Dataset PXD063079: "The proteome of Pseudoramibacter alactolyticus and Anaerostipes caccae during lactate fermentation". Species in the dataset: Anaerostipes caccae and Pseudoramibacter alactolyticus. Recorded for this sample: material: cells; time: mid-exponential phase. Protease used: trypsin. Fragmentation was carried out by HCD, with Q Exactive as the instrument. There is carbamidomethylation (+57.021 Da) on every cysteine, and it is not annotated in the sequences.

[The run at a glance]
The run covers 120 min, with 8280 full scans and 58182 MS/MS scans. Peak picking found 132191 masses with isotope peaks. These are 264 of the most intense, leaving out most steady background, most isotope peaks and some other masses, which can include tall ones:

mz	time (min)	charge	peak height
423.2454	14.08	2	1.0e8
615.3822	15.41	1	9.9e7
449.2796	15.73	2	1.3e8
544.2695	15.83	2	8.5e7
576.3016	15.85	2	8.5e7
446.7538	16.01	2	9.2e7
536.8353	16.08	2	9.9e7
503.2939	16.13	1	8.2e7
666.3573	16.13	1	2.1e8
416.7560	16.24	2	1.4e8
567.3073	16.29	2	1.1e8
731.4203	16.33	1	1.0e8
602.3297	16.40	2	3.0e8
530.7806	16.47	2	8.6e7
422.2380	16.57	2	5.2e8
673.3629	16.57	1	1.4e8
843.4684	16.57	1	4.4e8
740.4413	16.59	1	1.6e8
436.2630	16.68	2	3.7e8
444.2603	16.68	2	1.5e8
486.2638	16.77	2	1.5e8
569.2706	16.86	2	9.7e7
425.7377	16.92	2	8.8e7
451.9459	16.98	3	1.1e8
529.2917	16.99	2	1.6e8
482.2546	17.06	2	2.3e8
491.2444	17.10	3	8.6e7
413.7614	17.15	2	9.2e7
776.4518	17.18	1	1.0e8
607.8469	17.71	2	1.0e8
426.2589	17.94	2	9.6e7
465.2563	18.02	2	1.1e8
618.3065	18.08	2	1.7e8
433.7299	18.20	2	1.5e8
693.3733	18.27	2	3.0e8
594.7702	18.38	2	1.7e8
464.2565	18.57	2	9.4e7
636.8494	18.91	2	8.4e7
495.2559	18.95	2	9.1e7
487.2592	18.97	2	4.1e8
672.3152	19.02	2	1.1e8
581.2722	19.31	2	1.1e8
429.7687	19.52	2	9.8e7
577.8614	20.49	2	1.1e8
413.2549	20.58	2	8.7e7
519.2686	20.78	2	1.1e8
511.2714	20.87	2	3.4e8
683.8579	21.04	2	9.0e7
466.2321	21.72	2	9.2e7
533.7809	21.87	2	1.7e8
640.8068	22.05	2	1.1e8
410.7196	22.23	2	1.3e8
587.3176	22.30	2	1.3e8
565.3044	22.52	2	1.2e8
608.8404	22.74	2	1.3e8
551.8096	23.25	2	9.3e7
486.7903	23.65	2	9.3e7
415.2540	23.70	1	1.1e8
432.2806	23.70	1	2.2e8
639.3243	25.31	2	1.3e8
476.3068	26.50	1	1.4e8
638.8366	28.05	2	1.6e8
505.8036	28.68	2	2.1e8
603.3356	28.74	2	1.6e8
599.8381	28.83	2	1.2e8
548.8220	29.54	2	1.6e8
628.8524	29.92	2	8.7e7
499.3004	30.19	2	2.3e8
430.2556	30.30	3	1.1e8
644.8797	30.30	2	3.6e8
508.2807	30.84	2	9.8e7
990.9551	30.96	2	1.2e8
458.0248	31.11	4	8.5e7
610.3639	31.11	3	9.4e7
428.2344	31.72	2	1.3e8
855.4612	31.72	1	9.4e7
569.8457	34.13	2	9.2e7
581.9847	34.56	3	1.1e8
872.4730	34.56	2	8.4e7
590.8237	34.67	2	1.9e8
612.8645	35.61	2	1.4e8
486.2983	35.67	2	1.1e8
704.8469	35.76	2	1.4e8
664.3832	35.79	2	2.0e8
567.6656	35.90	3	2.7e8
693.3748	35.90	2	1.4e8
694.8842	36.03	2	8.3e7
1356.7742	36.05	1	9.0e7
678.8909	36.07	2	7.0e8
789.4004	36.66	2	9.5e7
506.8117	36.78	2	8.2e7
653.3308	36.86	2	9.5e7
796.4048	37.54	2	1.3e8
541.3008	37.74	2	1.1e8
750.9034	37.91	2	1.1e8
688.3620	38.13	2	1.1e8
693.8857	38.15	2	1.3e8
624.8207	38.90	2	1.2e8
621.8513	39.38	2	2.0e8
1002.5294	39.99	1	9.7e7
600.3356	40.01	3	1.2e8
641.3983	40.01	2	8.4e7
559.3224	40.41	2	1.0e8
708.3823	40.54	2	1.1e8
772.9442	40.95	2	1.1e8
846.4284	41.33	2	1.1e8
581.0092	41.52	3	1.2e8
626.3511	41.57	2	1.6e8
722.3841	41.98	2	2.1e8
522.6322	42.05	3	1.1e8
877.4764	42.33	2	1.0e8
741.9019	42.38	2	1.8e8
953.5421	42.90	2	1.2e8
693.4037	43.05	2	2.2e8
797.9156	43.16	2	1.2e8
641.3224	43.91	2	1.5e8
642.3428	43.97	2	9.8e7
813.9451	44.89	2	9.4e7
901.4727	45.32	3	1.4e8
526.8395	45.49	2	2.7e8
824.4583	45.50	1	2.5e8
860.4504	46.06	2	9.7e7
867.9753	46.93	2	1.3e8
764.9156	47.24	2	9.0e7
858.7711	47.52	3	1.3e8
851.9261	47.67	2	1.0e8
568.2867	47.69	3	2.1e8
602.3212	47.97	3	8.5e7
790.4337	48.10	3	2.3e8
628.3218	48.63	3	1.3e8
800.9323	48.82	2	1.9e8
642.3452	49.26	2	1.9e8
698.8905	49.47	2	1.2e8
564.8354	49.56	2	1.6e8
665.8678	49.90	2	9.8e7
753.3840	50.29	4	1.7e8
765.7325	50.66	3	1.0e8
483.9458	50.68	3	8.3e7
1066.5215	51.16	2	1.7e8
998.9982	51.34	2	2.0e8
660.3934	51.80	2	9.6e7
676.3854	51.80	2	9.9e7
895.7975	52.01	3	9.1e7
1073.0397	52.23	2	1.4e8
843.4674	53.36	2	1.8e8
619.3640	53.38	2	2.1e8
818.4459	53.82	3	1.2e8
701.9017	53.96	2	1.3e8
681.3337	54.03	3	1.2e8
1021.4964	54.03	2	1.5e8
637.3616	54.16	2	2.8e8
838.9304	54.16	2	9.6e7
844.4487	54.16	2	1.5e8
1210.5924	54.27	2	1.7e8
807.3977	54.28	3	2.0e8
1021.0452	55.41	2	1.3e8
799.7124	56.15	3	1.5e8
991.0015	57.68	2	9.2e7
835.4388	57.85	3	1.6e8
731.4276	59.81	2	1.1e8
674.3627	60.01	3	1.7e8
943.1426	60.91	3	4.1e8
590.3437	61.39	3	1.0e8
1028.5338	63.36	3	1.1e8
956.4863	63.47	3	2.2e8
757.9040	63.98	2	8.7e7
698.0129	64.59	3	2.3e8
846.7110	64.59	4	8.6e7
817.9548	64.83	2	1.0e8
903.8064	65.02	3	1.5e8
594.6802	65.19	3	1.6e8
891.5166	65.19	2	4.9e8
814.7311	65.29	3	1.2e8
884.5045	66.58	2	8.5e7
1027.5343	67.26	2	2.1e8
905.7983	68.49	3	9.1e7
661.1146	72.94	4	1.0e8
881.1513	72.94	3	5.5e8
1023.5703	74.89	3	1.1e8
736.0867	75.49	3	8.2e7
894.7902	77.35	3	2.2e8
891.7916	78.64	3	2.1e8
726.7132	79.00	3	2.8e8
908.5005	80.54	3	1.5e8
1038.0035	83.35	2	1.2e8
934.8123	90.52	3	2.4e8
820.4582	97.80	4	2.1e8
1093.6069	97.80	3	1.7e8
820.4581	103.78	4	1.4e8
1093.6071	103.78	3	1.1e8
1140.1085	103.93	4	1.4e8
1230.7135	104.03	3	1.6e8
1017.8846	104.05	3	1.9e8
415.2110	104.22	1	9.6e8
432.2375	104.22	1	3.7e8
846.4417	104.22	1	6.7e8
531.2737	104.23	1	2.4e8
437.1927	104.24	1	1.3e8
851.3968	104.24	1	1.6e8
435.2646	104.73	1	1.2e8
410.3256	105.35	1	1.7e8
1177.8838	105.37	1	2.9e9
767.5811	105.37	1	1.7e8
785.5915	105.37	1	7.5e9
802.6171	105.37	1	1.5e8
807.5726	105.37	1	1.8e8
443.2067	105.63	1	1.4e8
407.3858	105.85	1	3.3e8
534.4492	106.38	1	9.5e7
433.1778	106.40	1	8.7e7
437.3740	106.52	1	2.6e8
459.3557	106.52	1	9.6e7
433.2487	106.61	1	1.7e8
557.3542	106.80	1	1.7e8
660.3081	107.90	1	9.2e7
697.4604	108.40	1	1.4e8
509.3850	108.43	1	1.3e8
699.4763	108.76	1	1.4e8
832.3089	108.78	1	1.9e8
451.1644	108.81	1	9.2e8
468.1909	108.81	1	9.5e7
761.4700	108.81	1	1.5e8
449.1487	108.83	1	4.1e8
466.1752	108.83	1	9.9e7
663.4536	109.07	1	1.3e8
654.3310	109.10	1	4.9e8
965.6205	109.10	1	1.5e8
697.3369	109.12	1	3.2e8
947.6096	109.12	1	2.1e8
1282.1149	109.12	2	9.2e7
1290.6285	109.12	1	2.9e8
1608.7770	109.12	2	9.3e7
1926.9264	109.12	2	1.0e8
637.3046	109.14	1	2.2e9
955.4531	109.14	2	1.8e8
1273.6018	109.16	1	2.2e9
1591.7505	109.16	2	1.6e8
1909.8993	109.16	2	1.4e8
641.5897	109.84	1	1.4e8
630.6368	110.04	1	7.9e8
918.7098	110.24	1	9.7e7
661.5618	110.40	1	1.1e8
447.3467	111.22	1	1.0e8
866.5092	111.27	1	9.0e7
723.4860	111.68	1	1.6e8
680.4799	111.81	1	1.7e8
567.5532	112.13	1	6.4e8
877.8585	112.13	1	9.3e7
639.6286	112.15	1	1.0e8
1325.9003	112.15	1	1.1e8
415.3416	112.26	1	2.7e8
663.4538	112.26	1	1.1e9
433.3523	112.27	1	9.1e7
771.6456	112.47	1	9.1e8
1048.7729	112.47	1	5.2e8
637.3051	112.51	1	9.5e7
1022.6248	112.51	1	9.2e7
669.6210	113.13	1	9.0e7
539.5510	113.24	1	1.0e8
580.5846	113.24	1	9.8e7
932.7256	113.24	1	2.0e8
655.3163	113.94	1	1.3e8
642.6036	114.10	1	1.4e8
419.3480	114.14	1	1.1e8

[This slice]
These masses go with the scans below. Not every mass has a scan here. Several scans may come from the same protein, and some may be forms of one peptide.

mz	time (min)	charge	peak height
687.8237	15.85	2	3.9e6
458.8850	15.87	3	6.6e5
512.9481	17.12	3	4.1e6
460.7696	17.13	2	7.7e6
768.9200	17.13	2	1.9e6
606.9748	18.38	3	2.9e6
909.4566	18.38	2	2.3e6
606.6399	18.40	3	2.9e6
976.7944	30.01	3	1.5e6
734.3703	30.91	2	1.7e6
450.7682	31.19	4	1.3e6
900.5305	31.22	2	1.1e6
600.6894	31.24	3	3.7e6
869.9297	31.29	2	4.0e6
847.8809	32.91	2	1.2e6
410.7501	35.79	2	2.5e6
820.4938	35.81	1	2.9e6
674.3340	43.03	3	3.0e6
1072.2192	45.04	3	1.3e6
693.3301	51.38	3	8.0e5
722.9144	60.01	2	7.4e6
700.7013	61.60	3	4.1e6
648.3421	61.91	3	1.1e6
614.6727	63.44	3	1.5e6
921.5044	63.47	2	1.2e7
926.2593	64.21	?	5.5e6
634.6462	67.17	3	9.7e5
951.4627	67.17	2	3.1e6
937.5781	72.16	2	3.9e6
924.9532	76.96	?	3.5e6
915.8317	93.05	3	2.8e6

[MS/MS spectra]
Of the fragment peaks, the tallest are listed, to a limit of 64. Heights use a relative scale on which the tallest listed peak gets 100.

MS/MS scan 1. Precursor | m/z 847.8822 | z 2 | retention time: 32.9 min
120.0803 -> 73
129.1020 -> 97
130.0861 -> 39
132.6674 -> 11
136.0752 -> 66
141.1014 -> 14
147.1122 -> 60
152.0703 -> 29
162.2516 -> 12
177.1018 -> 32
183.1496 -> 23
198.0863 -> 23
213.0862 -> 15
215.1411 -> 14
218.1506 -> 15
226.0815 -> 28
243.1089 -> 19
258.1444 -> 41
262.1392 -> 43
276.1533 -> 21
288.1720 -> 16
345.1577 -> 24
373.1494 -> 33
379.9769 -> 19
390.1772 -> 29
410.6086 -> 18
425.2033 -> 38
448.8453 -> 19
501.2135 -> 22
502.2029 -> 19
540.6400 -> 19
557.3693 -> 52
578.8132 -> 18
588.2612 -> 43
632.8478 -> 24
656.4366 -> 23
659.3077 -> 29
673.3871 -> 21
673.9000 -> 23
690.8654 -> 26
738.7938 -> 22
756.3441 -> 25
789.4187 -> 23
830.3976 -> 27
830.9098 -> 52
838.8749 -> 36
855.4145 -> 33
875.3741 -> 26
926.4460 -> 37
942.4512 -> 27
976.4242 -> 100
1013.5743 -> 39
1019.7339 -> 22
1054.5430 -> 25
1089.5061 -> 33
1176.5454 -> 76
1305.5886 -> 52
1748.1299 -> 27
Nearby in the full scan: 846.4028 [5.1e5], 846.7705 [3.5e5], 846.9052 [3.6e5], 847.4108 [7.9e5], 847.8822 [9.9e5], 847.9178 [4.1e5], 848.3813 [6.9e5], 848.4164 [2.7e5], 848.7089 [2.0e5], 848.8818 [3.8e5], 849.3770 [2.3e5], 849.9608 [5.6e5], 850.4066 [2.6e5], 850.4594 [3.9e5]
Best hit: QNFESITSEAYYDK, probability 99%
From: Radical SAM domain protein (HMP0721_1723, E6MI18)
Marked peaks:
y8: 976.4242
y1-H2O: 129.1020
y10: 1176.5454
immonium F: 120.0803
immonium Y: 136.0752
y1: 147.1122
y11: 1305.5886
y2: 262.1392
y4: 588.2612
y1-NH3: 130.0861
y3: 425.2033
precursor-H2O 2+: 838.8749
b3-NH3: 373.1494
y9: 1089.5061
b3: 390.1772
y5: 659.3077
b2-NH3: 226.0815
y7: 875.3741
b4-H2O: 501.2135
b2: 243.1089
b4-NH3: 502.2029
int(IT): 215.1411

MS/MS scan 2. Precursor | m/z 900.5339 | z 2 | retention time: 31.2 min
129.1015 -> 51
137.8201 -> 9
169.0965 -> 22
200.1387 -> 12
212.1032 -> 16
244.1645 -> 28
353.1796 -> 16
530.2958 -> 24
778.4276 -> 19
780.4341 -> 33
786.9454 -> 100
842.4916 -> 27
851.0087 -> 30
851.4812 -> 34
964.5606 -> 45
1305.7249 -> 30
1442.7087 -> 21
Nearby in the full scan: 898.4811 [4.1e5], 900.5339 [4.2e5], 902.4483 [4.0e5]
Best hit: VKPAVNQVLAHIANTPK, probability 90%
From: Oxidoreductase, aldo/keto reductase family protein (HMP0721_2386, E6MK50)
Marked peaks:
y15 2+: 786.9454
y1-H2O: 129.1015
y9: 964.5606
y8: 851.4812
y7: 780.4341
y16 2+: 851.0087
y12: 1305.7249
y2: 244.1645
y16-NH3 2+: 842.4916
y5: 530.2958
int(PA): 169.0965
y15-NH3 2+: 778.4276

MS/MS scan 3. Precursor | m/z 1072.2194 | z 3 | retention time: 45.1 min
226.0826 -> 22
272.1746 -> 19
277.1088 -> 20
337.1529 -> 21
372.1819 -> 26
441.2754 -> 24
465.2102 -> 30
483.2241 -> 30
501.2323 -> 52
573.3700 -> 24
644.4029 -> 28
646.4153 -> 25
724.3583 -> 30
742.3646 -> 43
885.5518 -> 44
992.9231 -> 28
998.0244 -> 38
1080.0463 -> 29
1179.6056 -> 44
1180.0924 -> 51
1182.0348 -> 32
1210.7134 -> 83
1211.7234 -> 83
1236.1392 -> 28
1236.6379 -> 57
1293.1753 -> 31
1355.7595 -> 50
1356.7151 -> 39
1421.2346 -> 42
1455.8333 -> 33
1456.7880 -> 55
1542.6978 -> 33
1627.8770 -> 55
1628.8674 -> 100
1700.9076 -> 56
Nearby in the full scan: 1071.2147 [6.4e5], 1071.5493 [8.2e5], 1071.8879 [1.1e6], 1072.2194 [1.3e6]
Best hit: ENKEQIIAEYGTHAGDTGSPEVQIALLTAR at M+3, probability 90%
From: Small ribosomal subunit protein uS15 (rpsO, E6MFH4)
Marked peaks:
y16 iso1: 1628.8674
y11 iso1: 1211.7234
y11: 1210.7134
y16: 1627.8770
b4: 501.2323
y8: 885.5518
b6: 742.3646
y14: 1455.8333
b6-H2O: 724.3583
b4-H2O: 483.2241
y6: 644.4029
b3: 372.1819
y5: 573.3700
b2-H2O: 226.0826

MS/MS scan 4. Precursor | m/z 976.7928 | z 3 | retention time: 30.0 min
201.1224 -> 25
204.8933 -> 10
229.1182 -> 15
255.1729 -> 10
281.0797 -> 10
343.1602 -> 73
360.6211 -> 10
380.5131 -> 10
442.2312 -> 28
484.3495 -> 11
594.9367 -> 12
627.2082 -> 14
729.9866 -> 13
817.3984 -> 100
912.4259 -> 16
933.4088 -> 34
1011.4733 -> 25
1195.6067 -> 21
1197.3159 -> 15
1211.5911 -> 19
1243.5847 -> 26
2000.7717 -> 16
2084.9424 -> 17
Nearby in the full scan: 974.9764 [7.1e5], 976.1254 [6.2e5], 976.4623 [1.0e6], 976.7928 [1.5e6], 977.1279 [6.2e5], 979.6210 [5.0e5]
Best hit: unidentified

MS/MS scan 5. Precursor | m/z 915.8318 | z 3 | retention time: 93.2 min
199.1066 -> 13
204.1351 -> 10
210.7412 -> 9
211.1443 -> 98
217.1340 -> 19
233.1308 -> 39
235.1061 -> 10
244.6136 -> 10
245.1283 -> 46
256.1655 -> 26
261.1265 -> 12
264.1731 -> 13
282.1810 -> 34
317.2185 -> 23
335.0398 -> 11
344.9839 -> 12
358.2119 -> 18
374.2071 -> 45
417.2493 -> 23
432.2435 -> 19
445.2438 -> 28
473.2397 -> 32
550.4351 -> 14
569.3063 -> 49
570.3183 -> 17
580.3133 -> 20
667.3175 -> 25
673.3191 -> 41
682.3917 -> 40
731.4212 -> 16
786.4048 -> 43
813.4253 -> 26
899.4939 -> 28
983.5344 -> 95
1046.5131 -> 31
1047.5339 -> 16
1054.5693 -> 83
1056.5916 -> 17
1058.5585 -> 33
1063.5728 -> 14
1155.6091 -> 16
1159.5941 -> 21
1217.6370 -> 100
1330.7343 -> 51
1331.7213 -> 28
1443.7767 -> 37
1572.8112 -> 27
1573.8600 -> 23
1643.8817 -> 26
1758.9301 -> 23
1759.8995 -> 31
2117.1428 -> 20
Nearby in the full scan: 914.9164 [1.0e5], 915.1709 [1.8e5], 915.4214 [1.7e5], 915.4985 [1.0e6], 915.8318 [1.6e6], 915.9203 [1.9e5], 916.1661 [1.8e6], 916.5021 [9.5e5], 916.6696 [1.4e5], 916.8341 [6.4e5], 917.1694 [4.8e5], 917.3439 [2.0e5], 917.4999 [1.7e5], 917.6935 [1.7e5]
Best hit: AIAPLYPFIDAELLYAGIMLHDLGK at M+1, probability 99%
From: HD domain protein (HMP0721_1774, E6MID9)
Marked peaks:
y11: 1217.6370
int(PL): 211.1443
y9: 983.5344
y10: 1054.5693
y12: 1330.7343
y5: 569.3063
int(PF): 245.1283
int(PLY): 374.2071
int(PFIDAE): 673.3191
y6: 682.3917
y13: 1443.7767
int(IAP): 282.1810
y19 2+: 1058.5585
int(PFID): 473.2397
int(APLY): 445.2438
y15: 1643.8817
b3: 256.1655
y7: 813.4253
y3: 317.2185
y16: 1758.9301
int(PF-CO): 217.1340
y4: 432.2435
int(PFI): 358.2119
y2: 204.1351
int(YA): 235.1061

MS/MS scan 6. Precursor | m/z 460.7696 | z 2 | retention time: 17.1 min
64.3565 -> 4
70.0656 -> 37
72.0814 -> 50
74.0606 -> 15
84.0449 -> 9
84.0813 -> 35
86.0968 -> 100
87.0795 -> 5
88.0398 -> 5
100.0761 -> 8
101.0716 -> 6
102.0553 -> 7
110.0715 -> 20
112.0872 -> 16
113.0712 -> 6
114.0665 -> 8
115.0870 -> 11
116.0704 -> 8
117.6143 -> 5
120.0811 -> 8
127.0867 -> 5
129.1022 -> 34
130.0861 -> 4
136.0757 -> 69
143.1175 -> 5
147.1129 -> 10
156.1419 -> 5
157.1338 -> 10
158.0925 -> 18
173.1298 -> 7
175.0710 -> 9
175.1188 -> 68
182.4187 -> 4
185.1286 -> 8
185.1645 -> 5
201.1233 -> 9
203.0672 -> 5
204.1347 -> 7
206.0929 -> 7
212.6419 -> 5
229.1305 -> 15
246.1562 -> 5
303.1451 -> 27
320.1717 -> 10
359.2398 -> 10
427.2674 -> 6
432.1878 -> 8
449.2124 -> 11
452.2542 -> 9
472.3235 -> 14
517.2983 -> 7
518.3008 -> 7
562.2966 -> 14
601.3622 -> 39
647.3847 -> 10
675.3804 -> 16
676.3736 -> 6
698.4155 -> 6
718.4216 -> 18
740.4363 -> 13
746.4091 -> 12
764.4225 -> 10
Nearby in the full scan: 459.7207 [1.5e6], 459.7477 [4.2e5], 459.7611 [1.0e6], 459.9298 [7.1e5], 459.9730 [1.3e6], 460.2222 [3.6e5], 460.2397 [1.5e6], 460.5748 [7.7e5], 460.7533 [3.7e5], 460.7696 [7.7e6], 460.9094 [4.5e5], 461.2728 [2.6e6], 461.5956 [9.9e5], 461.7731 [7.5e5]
Best hit: YRELIAR, probability 98%
From: Small ribosomal subunit protein uS15 (rpsO, E6MFH4)
Marked peaks:
immonium L/I: 86.0968
immonium Y: 136.0757
y1: 175.1188
y5: 601.3622
b2-NH3: 303.1451
a6: 718.4216
y1-NH3: 158.0925
immonium R-NH3: 112.0872
b5: 675.3804
y2-NH3: 229.1305
y4: 472.3235
b4: 562.2966
y6-NH3: 740.4363
b6: 746.4091
b3: 449.2124
a5: 647.3847
y3: 359.2398
b2: 320.1717
int(IA-CO): 157.1338
precursor-NH3 2+: 452.2542
immonium E-H2O: 84.0449
b3-NH3: 432.1878
int(IA): 185.1286
immonium E: 102.0553
y2: 246.1562

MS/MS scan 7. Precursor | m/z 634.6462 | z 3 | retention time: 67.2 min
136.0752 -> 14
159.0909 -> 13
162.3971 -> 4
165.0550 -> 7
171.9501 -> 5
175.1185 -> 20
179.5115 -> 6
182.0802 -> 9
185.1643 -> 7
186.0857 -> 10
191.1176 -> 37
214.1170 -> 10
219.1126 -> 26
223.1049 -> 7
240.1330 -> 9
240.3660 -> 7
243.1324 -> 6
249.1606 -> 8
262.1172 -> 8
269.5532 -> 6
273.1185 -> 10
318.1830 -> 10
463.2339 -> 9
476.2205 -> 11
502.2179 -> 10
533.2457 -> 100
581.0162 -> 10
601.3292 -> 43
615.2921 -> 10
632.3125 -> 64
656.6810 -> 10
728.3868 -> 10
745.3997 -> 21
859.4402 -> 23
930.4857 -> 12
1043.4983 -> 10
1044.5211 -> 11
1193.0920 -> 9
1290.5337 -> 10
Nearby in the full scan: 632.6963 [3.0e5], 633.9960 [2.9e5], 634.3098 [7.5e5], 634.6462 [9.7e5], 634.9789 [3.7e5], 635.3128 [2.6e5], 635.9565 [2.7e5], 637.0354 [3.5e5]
Best hit: AFVNFFMNANLVGWDR at M+1, probability 98%
From: Radical SAM domain protein (HMP0721_1723, E6MI18)
Marked peaks:
y4: 533.2457
y5: 632.3125
a2: 191.1176
b2: 219.1126
y7: 859.4402
y6: 745.3997
y1: 175.1185
immonium W: 159.0909
y8: 930.4857
y9: 1044.5211
y3: 476.2205
int(NA): 186.0857
y5-NH3: 615.2921
y2-NH3: 273.1185
b3: 318.1830
int(VN): 214.1170
int(NF): 262.1172

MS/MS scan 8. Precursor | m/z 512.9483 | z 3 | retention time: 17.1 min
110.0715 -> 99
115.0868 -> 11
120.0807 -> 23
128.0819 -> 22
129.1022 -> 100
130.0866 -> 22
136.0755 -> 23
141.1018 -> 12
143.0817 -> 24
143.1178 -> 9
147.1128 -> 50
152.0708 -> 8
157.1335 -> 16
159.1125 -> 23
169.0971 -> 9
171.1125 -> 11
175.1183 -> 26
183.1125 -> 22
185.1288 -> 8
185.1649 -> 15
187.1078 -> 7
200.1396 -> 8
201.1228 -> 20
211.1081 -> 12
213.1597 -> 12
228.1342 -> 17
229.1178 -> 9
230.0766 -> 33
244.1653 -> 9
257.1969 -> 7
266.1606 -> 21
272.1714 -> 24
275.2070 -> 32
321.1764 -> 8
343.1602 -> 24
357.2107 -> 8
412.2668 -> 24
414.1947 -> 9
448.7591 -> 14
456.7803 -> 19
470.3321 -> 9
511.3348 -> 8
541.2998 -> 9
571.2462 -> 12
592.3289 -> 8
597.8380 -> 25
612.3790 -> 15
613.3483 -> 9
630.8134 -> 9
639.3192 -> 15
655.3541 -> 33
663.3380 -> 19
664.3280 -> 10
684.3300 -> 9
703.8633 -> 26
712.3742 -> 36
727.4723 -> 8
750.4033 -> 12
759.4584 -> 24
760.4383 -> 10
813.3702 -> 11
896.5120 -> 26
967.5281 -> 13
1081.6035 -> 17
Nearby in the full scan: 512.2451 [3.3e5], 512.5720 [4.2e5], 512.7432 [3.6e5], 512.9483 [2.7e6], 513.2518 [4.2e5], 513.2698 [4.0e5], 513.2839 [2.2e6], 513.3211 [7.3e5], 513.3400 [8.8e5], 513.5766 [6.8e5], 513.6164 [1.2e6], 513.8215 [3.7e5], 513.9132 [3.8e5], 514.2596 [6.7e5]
Best hit: INDLNAHFTVHKK, probability 99%
From: Small ribosomal subunit protein uS15 (rpsO, E6MFH4)
Marked peaks:
y1-H2O: 129.1022
immonium H: 110.0715
y1: 147.1128
y12 2+: 712.3742
y11 2+: 655.3541
int(ND): 230.0766
y2: 275.2070
y7: 896.5120
y12-NH3 2+: 703.8633
y10 2+: 597.8380
y3: 412.2668
b3: 343.1602
y6: 759.4584
immonium F: 120.0807
int(TV-H2O): 183.1125
y1-NH3: 130.0866
int(HK): 266.1606
int(TV): 201.1228
b2: 228.1342
y9: 1081.6035
y5: 612.3790
y7 2+: 448.7591
b2-NH3: 211.1081
y9 2+: 541.2998
int(DL): 229.1178
a2: 200.1396
y4: 511.3348
y2-H2O: 257.1969

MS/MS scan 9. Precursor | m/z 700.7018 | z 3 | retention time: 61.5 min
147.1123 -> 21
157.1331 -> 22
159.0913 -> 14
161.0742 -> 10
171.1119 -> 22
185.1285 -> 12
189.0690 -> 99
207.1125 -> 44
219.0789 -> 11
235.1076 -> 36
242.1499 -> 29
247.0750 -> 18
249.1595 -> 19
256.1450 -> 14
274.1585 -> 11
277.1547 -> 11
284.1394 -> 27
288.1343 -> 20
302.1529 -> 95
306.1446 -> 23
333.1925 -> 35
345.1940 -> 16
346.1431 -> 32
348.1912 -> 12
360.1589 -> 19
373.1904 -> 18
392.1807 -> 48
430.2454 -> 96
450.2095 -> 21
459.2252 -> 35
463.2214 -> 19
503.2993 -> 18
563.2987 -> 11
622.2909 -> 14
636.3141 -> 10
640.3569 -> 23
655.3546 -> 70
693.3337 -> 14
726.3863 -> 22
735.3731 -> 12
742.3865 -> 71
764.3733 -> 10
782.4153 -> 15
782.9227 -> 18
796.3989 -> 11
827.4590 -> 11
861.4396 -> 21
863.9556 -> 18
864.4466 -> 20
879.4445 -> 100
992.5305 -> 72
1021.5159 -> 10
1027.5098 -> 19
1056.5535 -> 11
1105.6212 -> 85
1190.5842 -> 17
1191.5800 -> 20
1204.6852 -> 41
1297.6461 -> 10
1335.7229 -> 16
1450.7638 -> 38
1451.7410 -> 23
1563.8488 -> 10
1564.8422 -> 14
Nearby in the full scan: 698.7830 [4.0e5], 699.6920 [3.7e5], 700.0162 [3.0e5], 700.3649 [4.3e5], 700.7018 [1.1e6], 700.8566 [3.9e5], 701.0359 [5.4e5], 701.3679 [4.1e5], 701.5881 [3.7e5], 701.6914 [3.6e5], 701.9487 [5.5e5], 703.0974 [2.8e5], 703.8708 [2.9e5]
Best hit: MGLAYLDMVIIHSPQPWK at M+1, probability 99%
From: Oxidoreductase, aldo/keto reductase family protein (HMP0721_2386, E6MK50)
Marked peaks:
y7: 879.4445
b2: 189.0690
y3: 430.2454
b3: 302.1529
y9: 1105.6212
y8: 992.5305
y6: 742.3865
y5: 655.3546
int(YLD): 392.1807
y3-NH3 2+: 207.1125
y10: 1204.6852
y12: 1450.7638
int(AY): 235.1076
y2: 333.1925
int(LDMV): 459.2252
int(DMV): 346.1431
int(GLA): 242.1499
b3-H2O: 284.1394
int(GL): 171.1119
int(LA-CO): 157.1331
y7-H2O: 861.4396
y1: 147.1123
int(HSPQ): 450.2095
int(AYLD): 463.2214
int(YL-CO): 249.1595
int(LDM): 360.1589
b4: 373.1904
y14 2+: 863.9556
int(DM): 247.0750
y13 2+ iso1: 782.9227
y11: 1335.7229
a4: 345.1940
y13 2+: 782.4153
y13 iso1: 1564.8422
immonium W: 159.0913
int(LA): 185.1285
int(LAY): 348.1912
int(DM-CO): 219.0789
a3: 274.1585
int(YL): 277.1547
b7: 764.3733
y13: 1563.8488
a2: 161.0742

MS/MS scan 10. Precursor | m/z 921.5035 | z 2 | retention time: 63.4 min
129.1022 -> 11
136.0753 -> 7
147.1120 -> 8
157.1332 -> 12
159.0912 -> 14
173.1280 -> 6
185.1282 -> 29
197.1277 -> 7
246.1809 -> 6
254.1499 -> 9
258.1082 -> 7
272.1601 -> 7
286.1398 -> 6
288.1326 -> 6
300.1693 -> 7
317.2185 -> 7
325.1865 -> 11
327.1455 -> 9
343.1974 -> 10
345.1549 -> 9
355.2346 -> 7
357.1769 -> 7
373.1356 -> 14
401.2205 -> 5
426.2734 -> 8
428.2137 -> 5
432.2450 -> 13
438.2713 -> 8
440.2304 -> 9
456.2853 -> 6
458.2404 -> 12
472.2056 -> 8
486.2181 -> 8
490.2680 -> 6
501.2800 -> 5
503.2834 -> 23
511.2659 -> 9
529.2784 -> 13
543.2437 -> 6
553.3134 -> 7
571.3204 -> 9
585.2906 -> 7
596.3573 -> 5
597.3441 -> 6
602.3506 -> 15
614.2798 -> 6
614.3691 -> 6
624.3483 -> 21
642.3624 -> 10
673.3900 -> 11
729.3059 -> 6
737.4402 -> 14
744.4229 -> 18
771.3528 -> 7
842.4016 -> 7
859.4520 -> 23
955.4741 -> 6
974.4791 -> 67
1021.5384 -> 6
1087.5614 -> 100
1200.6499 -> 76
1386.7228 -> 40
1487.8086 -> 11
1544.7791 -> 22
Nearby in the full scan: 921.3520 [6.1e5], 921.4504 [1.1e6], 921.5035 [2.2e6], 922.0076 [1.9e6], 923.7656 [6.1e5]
Best hit: LALGTWLIDDAAVADAVK, probability 99%
From: Oxidoreductase, aldo/keto reductase family protein (HMP0721_2386, E6MK50)
Marked peaks:
y11: 1087.5614
y12: 1200.6499
y10: 974.4791
y13: 1386.7228
b2: 185.1282
y9: 859.4520
y5: 503.2834
y15: 1544.7791
b6-H2O: 624.3483
y8: 744.4229
y6: 602.3506
immonium W: 159.0912
int(DDAA): 373.1356
b7-H2O: 737.4402
y4: 432.2450
a2: 157.1332
int(LGTW): 458.2404
y1-H2O: 129.1022
y7: 673.3900
int(ALGT): 343.1974
b6: 642.3624
int(LGT-H2O): 254.1499
int(GTW): 345.1549
int(GTW-H2O): 327.1455
y1: 147.1120
b5-H2O: 438.2713
int(LGT): 272.1601
b4: 355.2346
int(DAAV): 357.1769
int(DAA): 258.1082
int(WL): 300.1693
y3: 317.2185
b5: 456.2853
a6: 614.3691
int(VAD): 286.1398
int(TW): 288.1326
y2: 246.1809
int(TWL): 401.2205

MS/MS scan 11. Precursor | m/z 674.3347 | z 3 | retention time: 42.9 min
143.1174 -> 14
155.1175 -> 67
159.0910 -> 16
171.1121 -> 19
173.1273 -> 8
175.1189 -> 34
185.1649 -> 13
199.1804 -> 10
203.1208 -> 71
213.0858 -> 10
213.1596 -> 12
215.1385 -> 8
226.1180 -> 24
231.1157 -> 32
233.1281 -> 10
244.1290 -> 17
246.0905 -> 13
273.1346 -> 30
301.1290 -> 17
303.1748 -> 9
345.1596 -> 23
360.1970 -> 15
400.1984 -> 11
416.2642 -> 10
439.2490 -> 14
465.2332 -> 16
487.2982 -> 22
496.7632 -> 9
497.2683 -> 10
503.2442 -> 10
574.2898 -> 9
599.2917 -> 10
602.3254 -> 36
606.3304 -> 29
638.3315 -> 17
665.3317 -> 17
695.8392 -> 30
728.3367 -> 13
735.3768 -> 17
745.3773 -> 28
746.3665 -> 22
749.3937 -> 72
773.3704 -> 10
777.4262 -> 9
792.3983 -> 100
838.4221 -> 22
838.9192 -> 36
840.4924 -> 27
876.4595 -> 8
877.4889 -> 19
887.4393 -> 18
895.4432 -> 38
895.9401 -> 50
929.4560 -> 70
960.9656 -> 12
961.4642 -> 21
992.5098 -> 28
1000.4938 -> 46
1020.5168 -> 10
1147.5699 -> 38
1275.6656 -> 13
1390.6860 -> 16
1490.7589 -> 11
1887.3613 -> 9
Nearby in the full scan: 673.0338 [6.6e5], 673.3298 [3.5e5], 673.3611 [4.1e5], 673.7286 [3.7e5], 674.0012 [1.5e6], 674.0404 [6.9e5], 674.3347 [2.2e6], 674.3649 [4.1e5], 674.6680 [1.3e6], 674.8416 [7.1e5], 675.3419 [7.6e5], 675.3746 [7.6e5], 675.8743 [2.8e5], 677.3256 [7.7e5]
Best hit: VMNWVDKFAHGEFVGQR at M+1, probability 99%
From: Radical SAM domain protein (HMP0721_1723, E6MI18)
Marked peaks:
y7: 792.3983
a2: 203.1208
y8: 929.4560
y15 2+ iso1: 895.9401
y9: 1000.4938
y15 2+: 895.4432
y10: 1147.5699
y14 2+ iso1: 838.9192
y1: 175.1189
b2: 231.1157
y12 2+: 695.8392
int(NW-CO): 273.1346
y5: 606.3304
y13 2+: 745.3773
b3: 345.1596
y14 2+: 838.4221
y16 2+ iso1: 961.4642
y6: 735.3768
y11 2+: 638.3315
int(NW): 301.1290
int(DK): 244.1290
y12: 1390.6860
immonium W: 159.0910
y8 2+: 465.2332
y3: 360.1970
int(MN): 246.0905
y11: 1275.6656
y16 2+: 960.9656
int(NWV): 400.1984
y10 2+: 574.2898
y2: 303.1748

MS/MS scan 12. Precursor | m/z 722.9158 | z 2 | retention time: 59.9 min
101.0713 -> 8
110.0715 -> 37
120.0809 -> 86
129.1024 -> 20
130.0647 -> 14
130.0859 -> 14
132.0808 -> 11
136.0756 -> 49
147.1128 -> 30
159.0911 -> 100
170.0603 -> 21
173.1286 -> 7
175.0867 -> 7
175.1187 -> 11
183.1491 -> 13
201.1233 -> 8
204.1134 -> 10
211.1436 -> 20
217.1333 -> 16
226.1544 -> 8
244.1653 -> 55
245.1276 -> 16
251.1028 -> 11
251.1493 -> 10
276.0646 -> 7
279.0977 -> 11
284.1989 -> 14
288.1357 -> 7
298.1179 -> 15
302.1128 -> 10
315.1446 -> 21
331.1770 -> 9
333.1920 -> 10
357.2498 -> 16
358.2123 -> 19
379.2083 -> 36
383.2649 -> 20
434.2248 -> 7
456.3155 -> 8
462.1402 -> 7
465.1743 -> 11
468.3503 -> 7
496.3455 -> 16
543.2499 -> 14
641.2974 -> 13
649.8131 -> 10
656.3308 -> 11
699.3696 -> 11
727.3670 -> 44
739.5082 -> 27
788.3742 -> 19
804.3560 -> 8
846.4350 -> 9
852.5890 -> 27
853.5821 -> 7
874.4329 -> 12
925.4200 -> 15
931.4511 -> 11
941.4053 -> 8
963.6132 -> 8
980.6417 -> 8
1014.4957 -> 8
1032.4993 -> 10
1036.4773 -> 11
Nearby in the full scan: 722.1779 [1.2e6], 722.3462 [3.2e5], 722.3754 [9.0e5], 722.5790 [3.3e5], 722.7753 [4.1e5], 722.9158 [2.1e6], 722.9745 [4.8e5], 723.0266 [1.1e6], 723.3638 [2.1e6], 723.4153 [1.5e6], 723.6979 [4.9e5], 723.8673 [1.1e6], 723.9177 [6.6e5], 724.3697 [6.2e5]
Best hit: YDWQLGLIVLPK, probability 99%
From: Oxidoreductase, aldo/keto reductase family protein (HMP0721_2386, E6MK50)
Marked peaks:
immonium W: 159.0911
y2: 244.1653
immonium Y: 136.0756
y1: 147.1128
y7: 739.5082
y8: 852.5890
y1-H2O: 129.1024
int(GLIV): 383.2649
y3: 357.2498
y1-NH3: 130.0859
int(LGL): 284.1989
b2: 279.0977
a2: 251.1028
b3: 465.1743
y9-NH3: 963.6132
y9: 980.6417
immonium Q: 101.0713
y4: 456.3155
y2-H2O: 226.1544

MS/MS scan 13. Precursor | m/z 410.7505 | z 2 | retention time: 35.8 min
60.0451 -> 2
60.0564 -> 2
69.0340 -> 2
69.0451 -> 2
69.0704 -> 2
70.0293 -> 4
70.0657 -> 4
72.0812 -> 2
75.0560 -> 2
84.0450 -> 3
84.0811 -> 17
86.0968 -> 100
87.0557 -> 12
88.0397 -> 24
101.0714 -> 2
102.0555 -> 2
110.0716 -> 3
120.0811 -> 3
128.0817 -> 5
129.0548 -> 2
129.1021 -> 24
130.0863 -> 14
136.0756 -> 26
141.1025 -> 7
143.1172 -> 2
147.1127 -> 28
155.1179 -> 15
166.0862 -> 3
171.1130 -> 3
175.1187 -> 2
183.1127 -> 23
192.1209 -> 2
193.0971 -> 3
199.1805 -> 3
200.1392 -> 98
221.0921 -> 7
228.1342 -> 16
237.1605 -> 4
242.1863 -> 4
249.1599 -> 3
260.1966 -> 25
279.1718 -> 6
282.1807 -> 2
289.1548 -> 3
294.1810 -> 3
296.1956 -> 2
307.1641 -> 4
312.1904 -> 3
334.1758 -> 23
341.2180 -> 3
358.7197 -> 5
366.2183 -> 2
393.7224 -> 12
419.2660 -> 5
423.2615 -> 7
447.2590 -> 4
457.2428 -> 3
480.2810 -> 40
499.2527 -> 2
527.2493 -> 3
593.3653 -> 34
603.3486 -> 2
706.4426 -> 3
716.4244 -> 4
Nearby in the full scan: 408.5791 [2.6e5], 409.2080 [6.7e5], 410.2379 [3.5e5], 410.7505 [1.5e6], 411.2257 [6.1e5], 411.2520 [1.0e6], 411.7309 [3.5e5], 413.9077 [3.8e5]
Best hit: NLLGYLK, probability 99%
From: Small ribosomal subunit protein uS15 (rpsO, E6MFH4)
Marked peaks:
immonium L/I: 86.0968
a2: 200.1392
y4: 480.2810
y5: 593.3653
y1: 147.1127
immonium Y: 136.0756
y2: 260.1966
y1-H2O: 129.1021
int(LGY): 334.1758
immonium K-NH3: 84.0811
b2: 228.1342
y1-NH3: 130.0863
a1: 87.0557
y3: 423.2615
int(GY): 221.0921
int(LLGY): 447.2590
y2-H2O: 242.1863
int(GY-CO): 193.0971
b3: 341.2180
y6: 706.4426
int(LG): 171.1130
int(LG-CO): 143.1172

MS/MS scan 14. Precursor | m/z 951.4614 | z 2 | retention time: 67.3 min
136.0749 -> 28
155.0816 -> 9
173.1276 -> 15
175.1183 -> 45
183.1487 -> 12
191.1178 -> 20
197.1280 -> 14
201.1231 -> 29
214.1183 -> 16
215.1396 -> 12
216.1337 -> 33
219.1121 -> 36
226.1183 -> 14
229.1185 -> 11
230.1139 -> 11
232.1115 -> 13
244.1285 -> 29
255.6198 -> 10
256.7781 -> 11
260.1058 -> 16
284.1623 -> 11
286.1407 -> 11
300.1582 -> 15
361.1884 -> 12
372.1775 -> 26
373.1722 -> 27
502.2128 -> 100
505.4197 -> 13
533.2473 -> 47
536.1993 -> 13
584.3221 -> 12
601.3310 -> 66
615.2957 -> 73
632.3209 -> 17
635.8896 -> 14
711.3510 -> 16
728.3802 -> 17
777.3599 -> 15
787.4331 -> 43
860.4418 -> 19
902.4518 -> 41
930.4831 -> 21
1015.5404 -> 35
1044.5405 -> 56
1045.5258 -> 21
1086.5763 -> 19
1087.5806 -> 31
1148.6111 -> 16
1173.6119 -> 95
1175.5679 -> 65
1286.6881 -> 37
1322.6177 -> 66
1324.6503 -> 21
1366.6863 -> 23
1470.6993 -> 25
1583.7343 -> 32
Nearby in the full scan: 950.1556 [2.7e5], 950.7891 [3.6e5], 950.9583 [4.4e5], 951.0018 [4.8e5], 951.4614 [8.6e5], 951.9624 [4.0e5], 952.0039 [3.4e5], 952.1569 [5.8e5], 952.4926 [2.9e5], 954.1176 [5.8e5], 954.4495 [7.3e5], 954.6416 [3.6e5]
Best hit: AFVNFFMNANLVGWDR at M+1, probability 98%
From: Radical SAM domain protein (HMP0721_1723, E6MI18)
Marked peaks:
y5-NH3: 615.2957
y11: 1322.6177
y10: 1175.5679
y9: 1044.5405
y4: 533.2473
y1: 175.1183
b2: 219.1121
y13: 1583.7343
y8: 930.4831
a2: 191.1178
y6-NH3: 728.3802
y5: 632.3209
int(FVN): 361.1884

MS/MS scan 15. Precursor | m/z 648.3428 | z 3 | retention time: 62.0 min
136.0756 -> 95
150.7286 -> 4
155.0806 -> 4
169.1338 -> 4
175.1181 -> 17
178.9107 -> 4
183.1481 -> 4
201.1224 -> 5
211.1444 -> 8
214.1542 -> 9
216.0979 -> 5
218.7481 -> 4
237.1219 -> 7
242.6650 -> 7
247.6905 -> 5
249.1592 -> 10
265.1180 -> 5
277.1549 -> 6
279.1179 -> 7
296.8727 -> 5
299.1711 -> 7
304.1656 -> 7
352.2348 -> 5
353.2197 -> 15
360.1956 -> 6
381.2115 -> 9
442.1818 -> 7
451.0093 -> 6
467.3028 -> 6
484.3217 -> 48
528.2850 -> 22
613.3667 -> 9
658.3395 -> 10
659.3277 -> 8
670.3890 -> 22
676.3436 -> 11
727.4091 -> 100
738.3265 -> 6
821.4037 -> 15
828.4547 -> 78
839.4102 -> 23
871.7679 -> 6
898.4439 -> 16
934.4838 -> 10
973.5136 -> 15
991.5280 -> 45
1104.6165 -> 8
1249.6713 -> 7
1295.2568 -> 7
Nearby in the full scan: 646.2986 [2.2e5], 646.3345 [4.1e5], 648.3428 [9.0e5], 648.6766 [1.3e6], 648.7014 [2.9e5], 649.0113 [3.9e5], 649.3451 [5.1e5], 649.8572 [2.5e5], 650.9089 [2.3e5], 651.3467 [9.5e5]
Best hit: QLGVFMYIYTGGEPLVR, probability 99%
From: Radical SAM domain protein (HMP0721_1723, E6MI18)
Marked peaks:
y7: 727.4091
immonium Y: 136.0756
y8: 828.4547
y4: 484.3217
y9: 991.5280
b7: 839.4102
b5-NH3: 528.2850
y6: 670.3890
y1: 175.1181
y9-H2O: 973.5136
b7-H2O: 821.4037
b6: 676.3436
b6-H2O: 658.3395
b8-H2O: 934.4838
int(YI-CO): 249.1592
a2: 214.1542
y5: 613.3667
b4-NH3: 381.2115
b6-NH3: 659.3277
y10: 1104.6165
int(PL): 211.1444
y11-H2O: 1249.6713
b3: 299.1711
int(FM): 279.1179
y4 2+: 242.6650
int(YT-CO): 237.1219
int(GVF): 304.1656
int(FMY): 442.1818
y4-NH3: 467.3028
int(YI): 277.1549
int(YT): 265.1180
int(TGG): 216.0979
int(PL-CO): 183.1481

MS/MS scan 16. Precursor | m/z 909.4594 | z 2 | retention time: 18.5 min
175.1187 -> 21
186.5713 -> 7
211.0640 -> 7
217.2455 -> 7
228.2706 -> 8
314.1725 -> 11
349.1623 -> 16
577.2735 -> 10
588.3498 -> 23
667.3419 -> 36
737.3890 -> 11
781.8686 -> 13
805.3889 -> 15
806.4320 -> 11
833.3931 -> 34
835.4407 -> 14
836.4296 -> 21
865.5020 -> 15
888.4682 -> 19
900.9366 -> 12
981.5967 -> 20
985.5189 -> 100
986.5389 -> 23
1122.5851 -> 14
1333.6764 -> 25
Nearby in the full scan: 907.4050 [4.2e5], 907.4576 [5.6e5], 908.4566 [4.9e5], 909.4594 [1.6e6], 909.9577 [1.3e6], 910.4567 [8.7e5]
Best hit: AAINDPNHPYHSLVNR, probability 90%
From: Radical SAM domain protein (HMP0721_1723, E6MI18)
Marked peaks:
y8: 985.5189
y11 2+: 667.3419
b8: 833.3931
y11: 1333.6764
y5: 588.3498
y1: 175.1187
y7: 888.4682
int(PNH): 349.1623
y9: 1122.5851
y13 2+: 781.8686
precursor-NH3 2+: 900.9366

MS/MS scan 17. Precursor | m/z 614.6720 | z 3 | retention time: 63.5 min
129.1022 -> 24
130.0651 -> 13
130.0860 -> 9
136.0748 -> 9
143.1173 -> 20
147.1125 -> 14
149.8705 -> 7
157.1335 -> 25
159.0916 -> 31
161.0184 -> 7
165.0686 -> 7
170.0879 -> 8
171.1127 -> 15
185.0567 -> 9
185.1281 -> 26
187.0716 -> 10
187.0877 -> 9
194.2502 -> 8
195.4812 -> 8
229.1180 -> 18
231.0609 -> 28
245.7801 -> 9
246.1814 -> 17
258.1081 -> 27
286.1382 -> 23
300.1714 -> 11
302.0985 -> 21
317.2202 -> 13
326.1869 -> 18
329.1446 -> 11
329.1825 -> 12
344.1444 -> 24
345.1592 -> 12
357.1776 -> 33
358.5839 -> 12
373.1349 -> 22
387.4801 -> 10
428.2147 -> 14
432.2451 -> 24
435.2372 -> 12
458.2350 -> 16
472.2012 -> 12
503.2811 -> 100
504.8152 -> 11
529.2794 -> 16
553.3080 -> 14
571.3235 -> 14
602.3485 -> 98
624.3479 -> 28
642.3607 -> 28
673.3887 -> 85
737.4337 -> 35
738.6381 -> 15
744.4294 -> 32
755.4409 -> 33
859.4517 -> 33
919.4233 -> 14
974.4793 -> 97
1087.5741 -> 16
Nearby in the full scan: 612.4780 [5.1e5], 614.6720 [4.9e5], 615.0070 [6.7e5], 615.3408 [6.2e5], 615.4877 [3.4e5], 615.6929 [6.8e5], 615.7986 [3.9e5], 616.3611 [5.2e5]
Same neutral mass as scan 10, in a different charge state and at about the same time. Recurring here: that scan's y4, y5, y6, y7, y8, y9, y10 and y11.
Best hit: LALGTWLIDDAAVADAVK, probability 99%
From: Oxidoreductase, aldo/keto reductase family protein (HMP0721_2386, E6MK50)
Marked peaks:
y5: 503.2811
y6: 602.3485
y10: 974.4793
y7: 673.3887
b7-H2O: 737.4337
int(DAAV): 357.1776
b7: 755.4409
y9: 859.4517
y8: 744.4294
immonium W: 159.0916
b6-H2O: 624.3479
b6: 642.3607
int(DD): 231.0609
int(DAA): 258.1081
b2: 185.1281
a2: 157.1335
y4: 432.2451
y1-H2O: 129.1022
int(IDD): 344.1444
int(VAD): 286.1382
int(DDAA): 373.1349
int(DDA): 302.0985
int(LG-CO): 143.1173
int(ID): 229.1180
y2: 246.1814
y11: 1087.5741
int(LG): 171.1127
y1: 147.1125
y3: 317.2202
int(WL): 300.1714
int(DA): 187.0716
y1-NH3: 130.0860

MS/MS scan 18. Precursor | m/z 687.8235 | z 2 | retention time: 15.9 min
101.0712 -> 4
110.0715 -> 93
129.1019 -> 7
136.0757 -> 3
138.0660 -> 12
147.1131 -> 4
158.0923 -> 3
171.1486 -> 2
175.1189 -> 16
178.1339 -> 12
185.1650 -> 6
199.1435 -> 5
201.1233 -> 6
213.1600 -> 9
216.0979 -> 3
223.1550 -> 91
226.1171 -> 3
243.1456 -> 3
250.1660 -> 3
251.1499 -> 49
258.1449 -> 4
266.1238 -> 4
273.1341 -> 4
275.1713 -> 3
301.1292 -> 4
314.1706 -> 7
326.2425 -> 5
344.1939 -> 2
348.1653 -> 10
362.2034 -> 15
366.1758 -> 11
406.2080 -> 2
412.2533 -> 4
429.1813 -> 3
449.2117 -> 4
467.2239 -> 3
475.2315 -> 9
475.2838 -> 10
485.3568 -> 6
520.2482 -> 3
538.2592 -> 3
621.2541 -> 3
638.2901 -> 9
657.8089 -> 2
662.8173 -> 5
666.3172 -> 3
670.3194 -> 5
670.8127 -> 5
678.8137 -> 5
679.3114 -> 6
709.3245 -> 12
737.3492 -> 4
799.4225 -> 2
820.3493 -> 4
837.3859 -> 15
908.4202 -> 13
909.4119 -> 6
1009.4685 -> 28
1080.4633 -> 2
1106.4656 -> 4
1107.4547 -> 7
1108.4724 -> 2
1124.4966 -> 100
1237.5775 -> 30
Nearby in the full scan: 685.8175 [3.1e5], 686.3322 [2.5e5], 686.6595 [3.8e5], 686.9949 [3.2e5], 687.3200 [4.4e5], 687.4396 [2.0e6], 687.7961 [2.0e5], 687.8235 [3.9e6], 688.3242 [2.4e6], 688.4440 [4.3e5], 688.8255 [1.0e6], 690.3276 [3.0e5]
Best hit: HIDTAQAYGNER, probability 99%
From: Oxidoreductase, aldo/keto reductase family protein (HMP0721_2386, E6MK50)
Marked peaks:
y10: 1124.4966
immonium H: 110.0715
a2: 223.1550
b2: 251.1499
y11: 1237.5775
y9: 1009.4685
y1: 175.1189
y7: 837.3859
y8: 908.4202
y6: 709.3245
b3: 366.1758
b3-H2O: 348.1653
y5: 638.2901
y4: 475.2315
y10-NH3: 1107.4547
precursor-NH3 2+: 679.3114
precursor-H2O 2+: 678.8137
immonium Q: 101.0712
y7-NH3: 820.3493
b4-H2O: 449.2117
b7: 737.3492
b5: 538.2592
y1-NH3: 158.0923
b5-H2O: 520.2482
b6: 666.3172
b4: 467.2239
y5-NH3: 621.2541
immonium Y: 136.0757

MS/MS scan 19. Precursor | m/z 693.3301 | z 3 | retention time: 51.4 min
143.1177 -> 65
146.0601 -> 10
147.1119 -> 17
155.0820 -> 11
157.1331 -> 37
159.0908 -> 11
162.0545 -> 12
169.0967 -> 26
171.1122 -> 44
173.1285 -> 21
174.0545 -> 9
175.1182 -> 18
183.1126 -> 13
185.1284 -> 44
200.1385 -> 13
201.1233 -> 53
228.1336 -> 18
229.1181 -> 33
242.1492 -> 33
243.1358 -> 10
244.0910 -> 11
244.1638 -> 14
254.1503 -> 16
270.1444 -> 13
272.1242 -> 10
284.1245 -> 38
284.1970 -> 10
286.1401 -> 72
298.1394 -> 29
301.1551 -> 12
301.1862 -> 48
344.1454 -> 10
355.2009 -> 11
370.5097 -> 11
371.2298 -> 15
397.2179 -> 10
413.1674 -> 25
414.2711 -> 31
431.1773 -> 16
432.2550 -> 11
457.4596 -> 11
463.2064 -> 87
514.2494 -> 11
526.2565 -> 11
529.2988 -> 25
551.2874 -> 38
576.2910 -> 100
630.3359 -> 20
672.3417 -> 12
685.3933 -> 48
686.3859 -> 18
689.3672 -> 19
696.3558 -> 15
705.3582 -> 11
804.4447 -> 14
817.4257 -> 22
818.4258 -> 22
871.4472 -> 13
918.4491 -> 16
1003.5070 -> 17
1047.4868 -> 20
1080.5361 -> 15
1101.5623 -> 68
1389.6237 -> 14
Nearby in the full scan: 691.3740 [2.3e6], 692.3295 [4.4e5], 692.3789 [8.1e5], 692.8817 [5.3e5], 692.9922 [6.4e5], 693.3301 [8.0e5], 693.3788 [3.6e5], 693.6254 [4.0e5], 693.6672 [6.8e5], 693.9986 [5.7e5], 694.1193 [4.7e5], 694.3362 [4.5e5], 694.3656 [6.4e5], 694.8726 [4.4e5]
Best hit: AIGVSNFGEGDIDNILGACR, probability 90%
From: Oxidoreductase, aldo/keto reductase family protein (HMP0721_2386, E6MK50)
Marked peaks:
y5: 576.2910
y4: 463.2064
int(GDI): 286.1401
b2: 185.1284
a2: 157.1331
b3: 242.1492
b7: 689.3672
y1: 175.1182
y8: 918.4491
b14: 1389.6237
b7-NH3: 672.3417
int(GEG): 244.0910
int(DID): 344.1454
int(ILG): 284.1970

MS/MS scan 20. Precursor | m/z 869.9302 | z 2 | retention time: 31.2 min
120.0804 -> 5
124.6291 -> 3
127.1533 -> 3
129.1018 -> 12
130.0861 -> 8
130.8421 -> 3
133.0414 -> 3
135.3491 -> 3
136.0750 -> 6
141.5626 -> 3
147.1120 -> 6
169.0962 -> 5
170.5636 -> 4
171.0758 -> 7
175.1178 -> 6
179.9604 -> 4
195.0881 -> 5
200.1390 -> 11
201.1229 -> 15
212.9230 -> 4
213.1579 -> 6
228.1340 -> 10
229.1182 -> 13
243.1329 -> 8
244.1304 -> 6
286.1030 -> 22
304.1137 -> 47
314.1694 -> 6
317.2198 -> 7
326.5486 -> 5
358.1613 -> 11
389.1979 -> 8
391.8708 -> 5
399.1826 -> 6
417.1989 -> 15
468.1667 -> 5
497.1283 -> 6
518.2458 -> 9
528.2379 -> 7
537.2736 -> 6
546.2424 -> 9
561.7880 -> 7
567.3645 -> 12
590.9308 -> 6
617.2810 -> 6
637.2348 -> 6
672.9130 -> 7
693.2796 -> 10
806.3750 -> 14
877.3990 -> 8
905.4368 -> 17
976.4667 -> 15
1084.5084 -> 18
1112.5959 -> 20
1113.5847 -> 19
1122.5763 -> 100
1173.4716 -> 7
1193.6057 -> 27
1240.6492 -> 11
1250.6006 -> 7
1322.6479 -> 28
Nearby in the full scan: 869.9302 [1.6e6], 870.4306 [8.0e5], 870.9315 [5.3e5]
Best hit: STDLEAPEDVDHLVAK, probability 90%
From: Radical SAM domain protein (HMP0721_1723, E6MI18)
Marked peaks:
y10: 1122.5763
b3: 304.1137
y12: 1322.6479
y11: 1193.6057
b3-H2O: 286.1030
b4: 417.1989
y2-NH3: 201.1229
int(DL): 229.1182
y5: 567.3645
y1-H2O: 129.1018
y2-H2O: 200.1390
int(DLE): 358.1613
int(PEDVDH): 693.2796
b5: 546.2424
a5: 518.2458
int(LE): 243.1329
y1-NH3: 130.0861
b2-H2O: 171.0758
y10 2+: 561.7880
y3: 317.2198
b5-H2O: 528.2379
int(LEA): 314.1694
int(LV): 213.1579
b6: 617.2810
b4-H2O: 399.1826
y1: 147.1120
int(AP): 169.0962

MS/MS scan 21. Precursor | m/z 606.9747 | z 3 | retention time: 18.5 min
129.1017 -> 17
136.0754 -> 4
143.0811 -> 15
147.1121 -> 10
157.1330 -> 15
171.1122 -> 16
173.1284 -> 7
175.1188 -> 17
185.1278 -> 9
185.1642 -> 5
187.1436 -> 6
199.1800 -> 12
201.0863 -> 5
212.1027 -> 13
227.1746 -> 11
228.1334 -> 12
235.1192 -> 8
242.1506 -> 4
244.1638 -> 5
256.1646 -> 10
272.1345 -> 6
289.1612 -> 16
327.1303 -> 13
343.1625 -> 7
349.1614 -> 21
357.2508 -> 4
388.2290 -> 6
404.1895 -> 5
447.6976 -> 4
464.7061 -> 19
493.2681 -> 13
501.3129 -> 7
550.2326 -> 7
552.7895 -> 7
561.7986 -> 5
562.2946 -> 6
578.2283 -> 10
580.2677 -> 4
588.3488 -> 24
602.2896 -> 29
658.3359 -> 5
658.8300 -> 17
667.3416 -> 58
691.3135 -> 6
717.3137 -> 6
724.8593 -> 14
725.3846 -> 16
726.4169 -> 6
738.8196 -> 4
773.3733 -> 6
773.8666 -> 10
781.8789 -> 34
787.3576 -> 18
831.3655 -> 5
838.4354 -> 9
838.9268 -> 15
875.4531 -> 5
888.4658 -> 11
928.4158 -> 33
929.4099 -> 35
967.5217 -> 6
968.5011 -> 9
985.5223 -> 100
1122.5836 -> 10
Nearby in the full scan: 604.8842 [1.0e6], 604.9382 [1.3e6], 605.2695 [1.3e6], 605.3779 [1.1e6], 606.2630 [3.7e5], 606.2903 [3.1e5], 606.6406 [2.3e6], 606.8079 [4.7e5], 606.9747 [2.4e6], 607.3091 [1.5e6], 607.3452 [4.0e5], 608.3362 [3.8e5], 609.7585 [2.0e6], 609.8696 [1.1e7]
Best hit: AAINDPNHPYHSLVNR at M+1, probability 99%
From: Radical SAM domain protein (HMP0721_1723, E6MI18)
Marked peaks:
y8: 985.5223
y11 2+: 667.3416
y13 2+: 781.8789
y5: 588.3488
int(PNH): 349.1614
y11-NH3 2+: 658.8300
y1: 175.1188
y2: 289.1612
b2: 143.0811
int(AI-CO): 157.1330
y12 2+: 724.8593
int(NDP): 327.1303
y8 2+: 493.2681
int(PN): 212.1027
int(IN): 228.1334
y7: 888.4658
b3: 256.1646
y9: 1122.5836
y8-NH3: 968.5011
y14 2+: 838.4354
int(AI): 185.1278
int(HP): 235.1192
y4: 501.3129
y9-H2O 2+: 552.7895
int(IND): 343.1625
y13-NH3 2+: 773.3733
y8-H2O: 967.5217
y3: 388.2290
y2-NH3: 272.1345
y9 2+: 561.7986
y11-H2O 2+: 658.3359
immonium Y: 136.0754

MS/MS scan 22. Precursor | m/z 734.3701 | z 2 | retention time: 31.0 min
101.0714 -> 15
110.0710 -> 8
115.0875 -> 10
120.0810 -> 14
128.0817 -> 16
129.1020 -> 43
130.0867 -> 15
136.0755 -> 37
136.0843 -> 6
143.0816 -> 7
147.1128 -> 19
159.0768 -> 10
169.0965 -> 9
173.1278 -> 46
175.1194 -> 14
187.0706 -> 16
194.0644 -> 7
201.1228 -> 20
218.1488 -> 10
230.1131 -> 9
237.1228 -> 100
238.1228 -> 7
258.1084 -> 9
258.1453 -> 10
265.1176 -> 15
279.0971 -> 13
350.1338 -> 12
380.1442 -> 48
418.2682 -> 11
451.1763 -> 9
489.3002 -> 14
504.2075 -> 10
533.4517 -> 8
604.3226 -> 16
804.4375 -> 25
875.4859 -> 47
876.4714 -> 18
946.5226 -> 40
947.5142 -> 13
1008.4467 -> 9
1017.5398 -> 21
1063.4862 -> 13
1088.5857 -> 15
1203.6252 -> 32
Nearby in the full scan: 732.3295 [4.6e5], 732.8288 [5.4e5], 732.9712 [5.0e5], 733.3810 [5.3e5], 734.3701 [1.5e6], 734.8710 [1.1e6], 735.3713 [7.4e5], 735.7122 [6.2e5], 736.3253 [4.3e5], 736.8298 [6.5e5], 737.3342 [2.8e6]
Best hit: TYDAAAASIDASLAK, probability 99%
From: Oxidoreductase, aldo/keto reductase family protein (HMP0721_2386, E6MK50)
Marked peaks:
a2: 237.1228
b3: 380.1442
y9: 875.4859
y1-H2O: 129.1020
y10: 946.5226
immonium Y: 136.0755
y13: 1203.6252
y8: 804.4375
y11: 1017.5398
y2-NH3: 201.1228
y1: 147.1128
y6: 604.3226
int(DA): 187.0706
b2: 265.1176
y12: 1088.5857
y1-NH3: 130.0867
y5: 489.3002
int(YD): 279.0971
int(YDA): 350.1338
y4: 418.2682
int(AS): 159.0768
b5-H2O: 504.2075
int(AA-CO): 115.0875
y2: 218.1488
b4: 451.1763
int(DAA): 258.1084
int(AAS): 230.1131
int(AA): 143.0816

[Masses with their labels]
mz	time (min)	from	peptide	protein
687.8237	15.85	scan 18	HIDTAQAYGNER	Oxidoreductase, aldo/keto reductase family protein (E6MK50)
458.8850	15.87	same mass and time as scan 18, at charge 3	HIDTAQAYGNER	Oxidoreductase, aldo/keto reductase family protein (E6MK50)
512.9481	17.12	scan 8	INDLNAHFTVHKK	rpsO
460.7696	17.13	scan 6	YRELIAR	rpsO
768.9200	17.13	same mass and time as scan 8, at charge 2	INDLNAHFTVHKK	rpsO
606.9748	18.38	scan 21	AAINDPNHPYHSLVNR at M+1	Radical SAM domain protein (E6MI18)
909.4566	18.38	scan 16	AAINDPNHPYHSLVNR	Radical SAM domain protein (E6MI18)
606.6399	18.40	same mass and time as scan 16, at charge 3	AAINDPNHPYHSLVNR	Radical SAM domain protein (E6MI18)
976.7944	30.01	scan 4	not assigned	-
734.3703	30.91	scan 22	TYDAAAASIDASLAK	Oxidoreductase, aldo/keto reductase family protein (E6MK50)
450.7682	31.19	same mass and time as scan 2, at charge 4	VKPAVNQVLAHIANTPK	Oxidoreductase, aldo/keto reductase family protein (E6MK50)
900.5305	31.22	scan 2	VKPAVNQVLAHIANTPK	Oxidoreductase, aldo/keto reductase family protein (E6MK50)
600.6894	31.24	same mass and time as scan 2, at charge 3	VKPAVNQVLAHIANTPK	Oxidoreductase, aldo/keto reductase family protein (E6MK50)
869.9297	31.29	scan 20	STDLEAPEDVDHLVAK	Radical SAM domain protein (E6MI18)
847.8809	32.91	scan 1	QNFESITSEAYYDK	Radical SAM domain protein (E6MI18)
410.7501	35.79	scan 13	NLLGYLK	rpsO
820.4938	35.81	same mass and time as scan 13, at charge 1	NLLGYLK	rpsO
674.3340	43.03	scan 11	VMNWVDKFAHGEFVGQR at M+1	Radical SAM domain protein (E6MI18)
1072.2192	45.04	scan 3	ENKEQIIAEYGTHAGDTGSPEVQIALLTAR at M+3	rpsO
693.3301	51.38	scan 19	AIGVSNFGEGDIDNILGACR	Oxidoreductase, aldo/keto reductase family protein (E6MK50)
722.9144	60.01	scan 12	YDWQLGLIVLPK	Oxidoreductase, aldo/keto reductase family protein (E6MK50)
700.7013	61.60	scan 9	MGLAYLDMVIIHSPQPWK at M+1	Oxidoreductase, aldo/keto reductase family protein (E6MK50)
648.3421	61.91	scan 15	QLGVFMYIYTGGEPLVR	Radical SAM domain protein (E6MI18)
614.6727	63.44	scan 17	LALGTWLIDDAAVADAVK	Oxidoreductase, aldo/keto reductase family protein (E6MK50)
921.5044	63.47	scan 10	LALGTWLIDDAAVADAVK	Oxidoreductase, aldo/keto reductase family protein (E6MK50)
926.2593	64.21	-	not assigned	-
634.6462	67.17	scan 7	AFVNFFMNANLVGWDR at M+1	Radical SAM domain protein (E6MI18)
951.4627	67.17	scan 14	AFVNFFMNANLVGWDR at M+1	Radical SAM domain protein (E6MI18)
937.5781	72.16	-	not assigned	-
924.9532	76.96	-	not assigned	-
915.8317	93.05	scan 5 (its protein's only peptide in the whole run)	AIAPLYPFIDAELLYAGIMLHDLGK at M+1	HD domain protein (E6MID9) (rests on one peptide)

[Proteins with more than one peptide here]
- Scans 1, 7, 11, 14, 15, 16, 20 and 21: 6 peptides of Radical SAM domain protein (HMP0721_1723, E6MI18). These scans cover residues 31-47, 52-67, 79-94, 150-166, 253-266 and 409-424 of its 475 residues.
- Scans 2, 9, 10, 12, 17, 18, 19 and 22: 7 peptides of Oxidoreductase, aldo/keto reductase family protein (HMP0721_2386, E6MK50). These scans cover residues 27-44, 53-64, 92-124, 155-191 and 239-250 of its 297 residues.
- Scans 3, 6, 8 and 13: 4 peptides of Small ribosomal subunit protein uS15 (rpsO, E6MFH4). These scans cover residues 17-59, 76-82 and 89-95 of its 100 residues.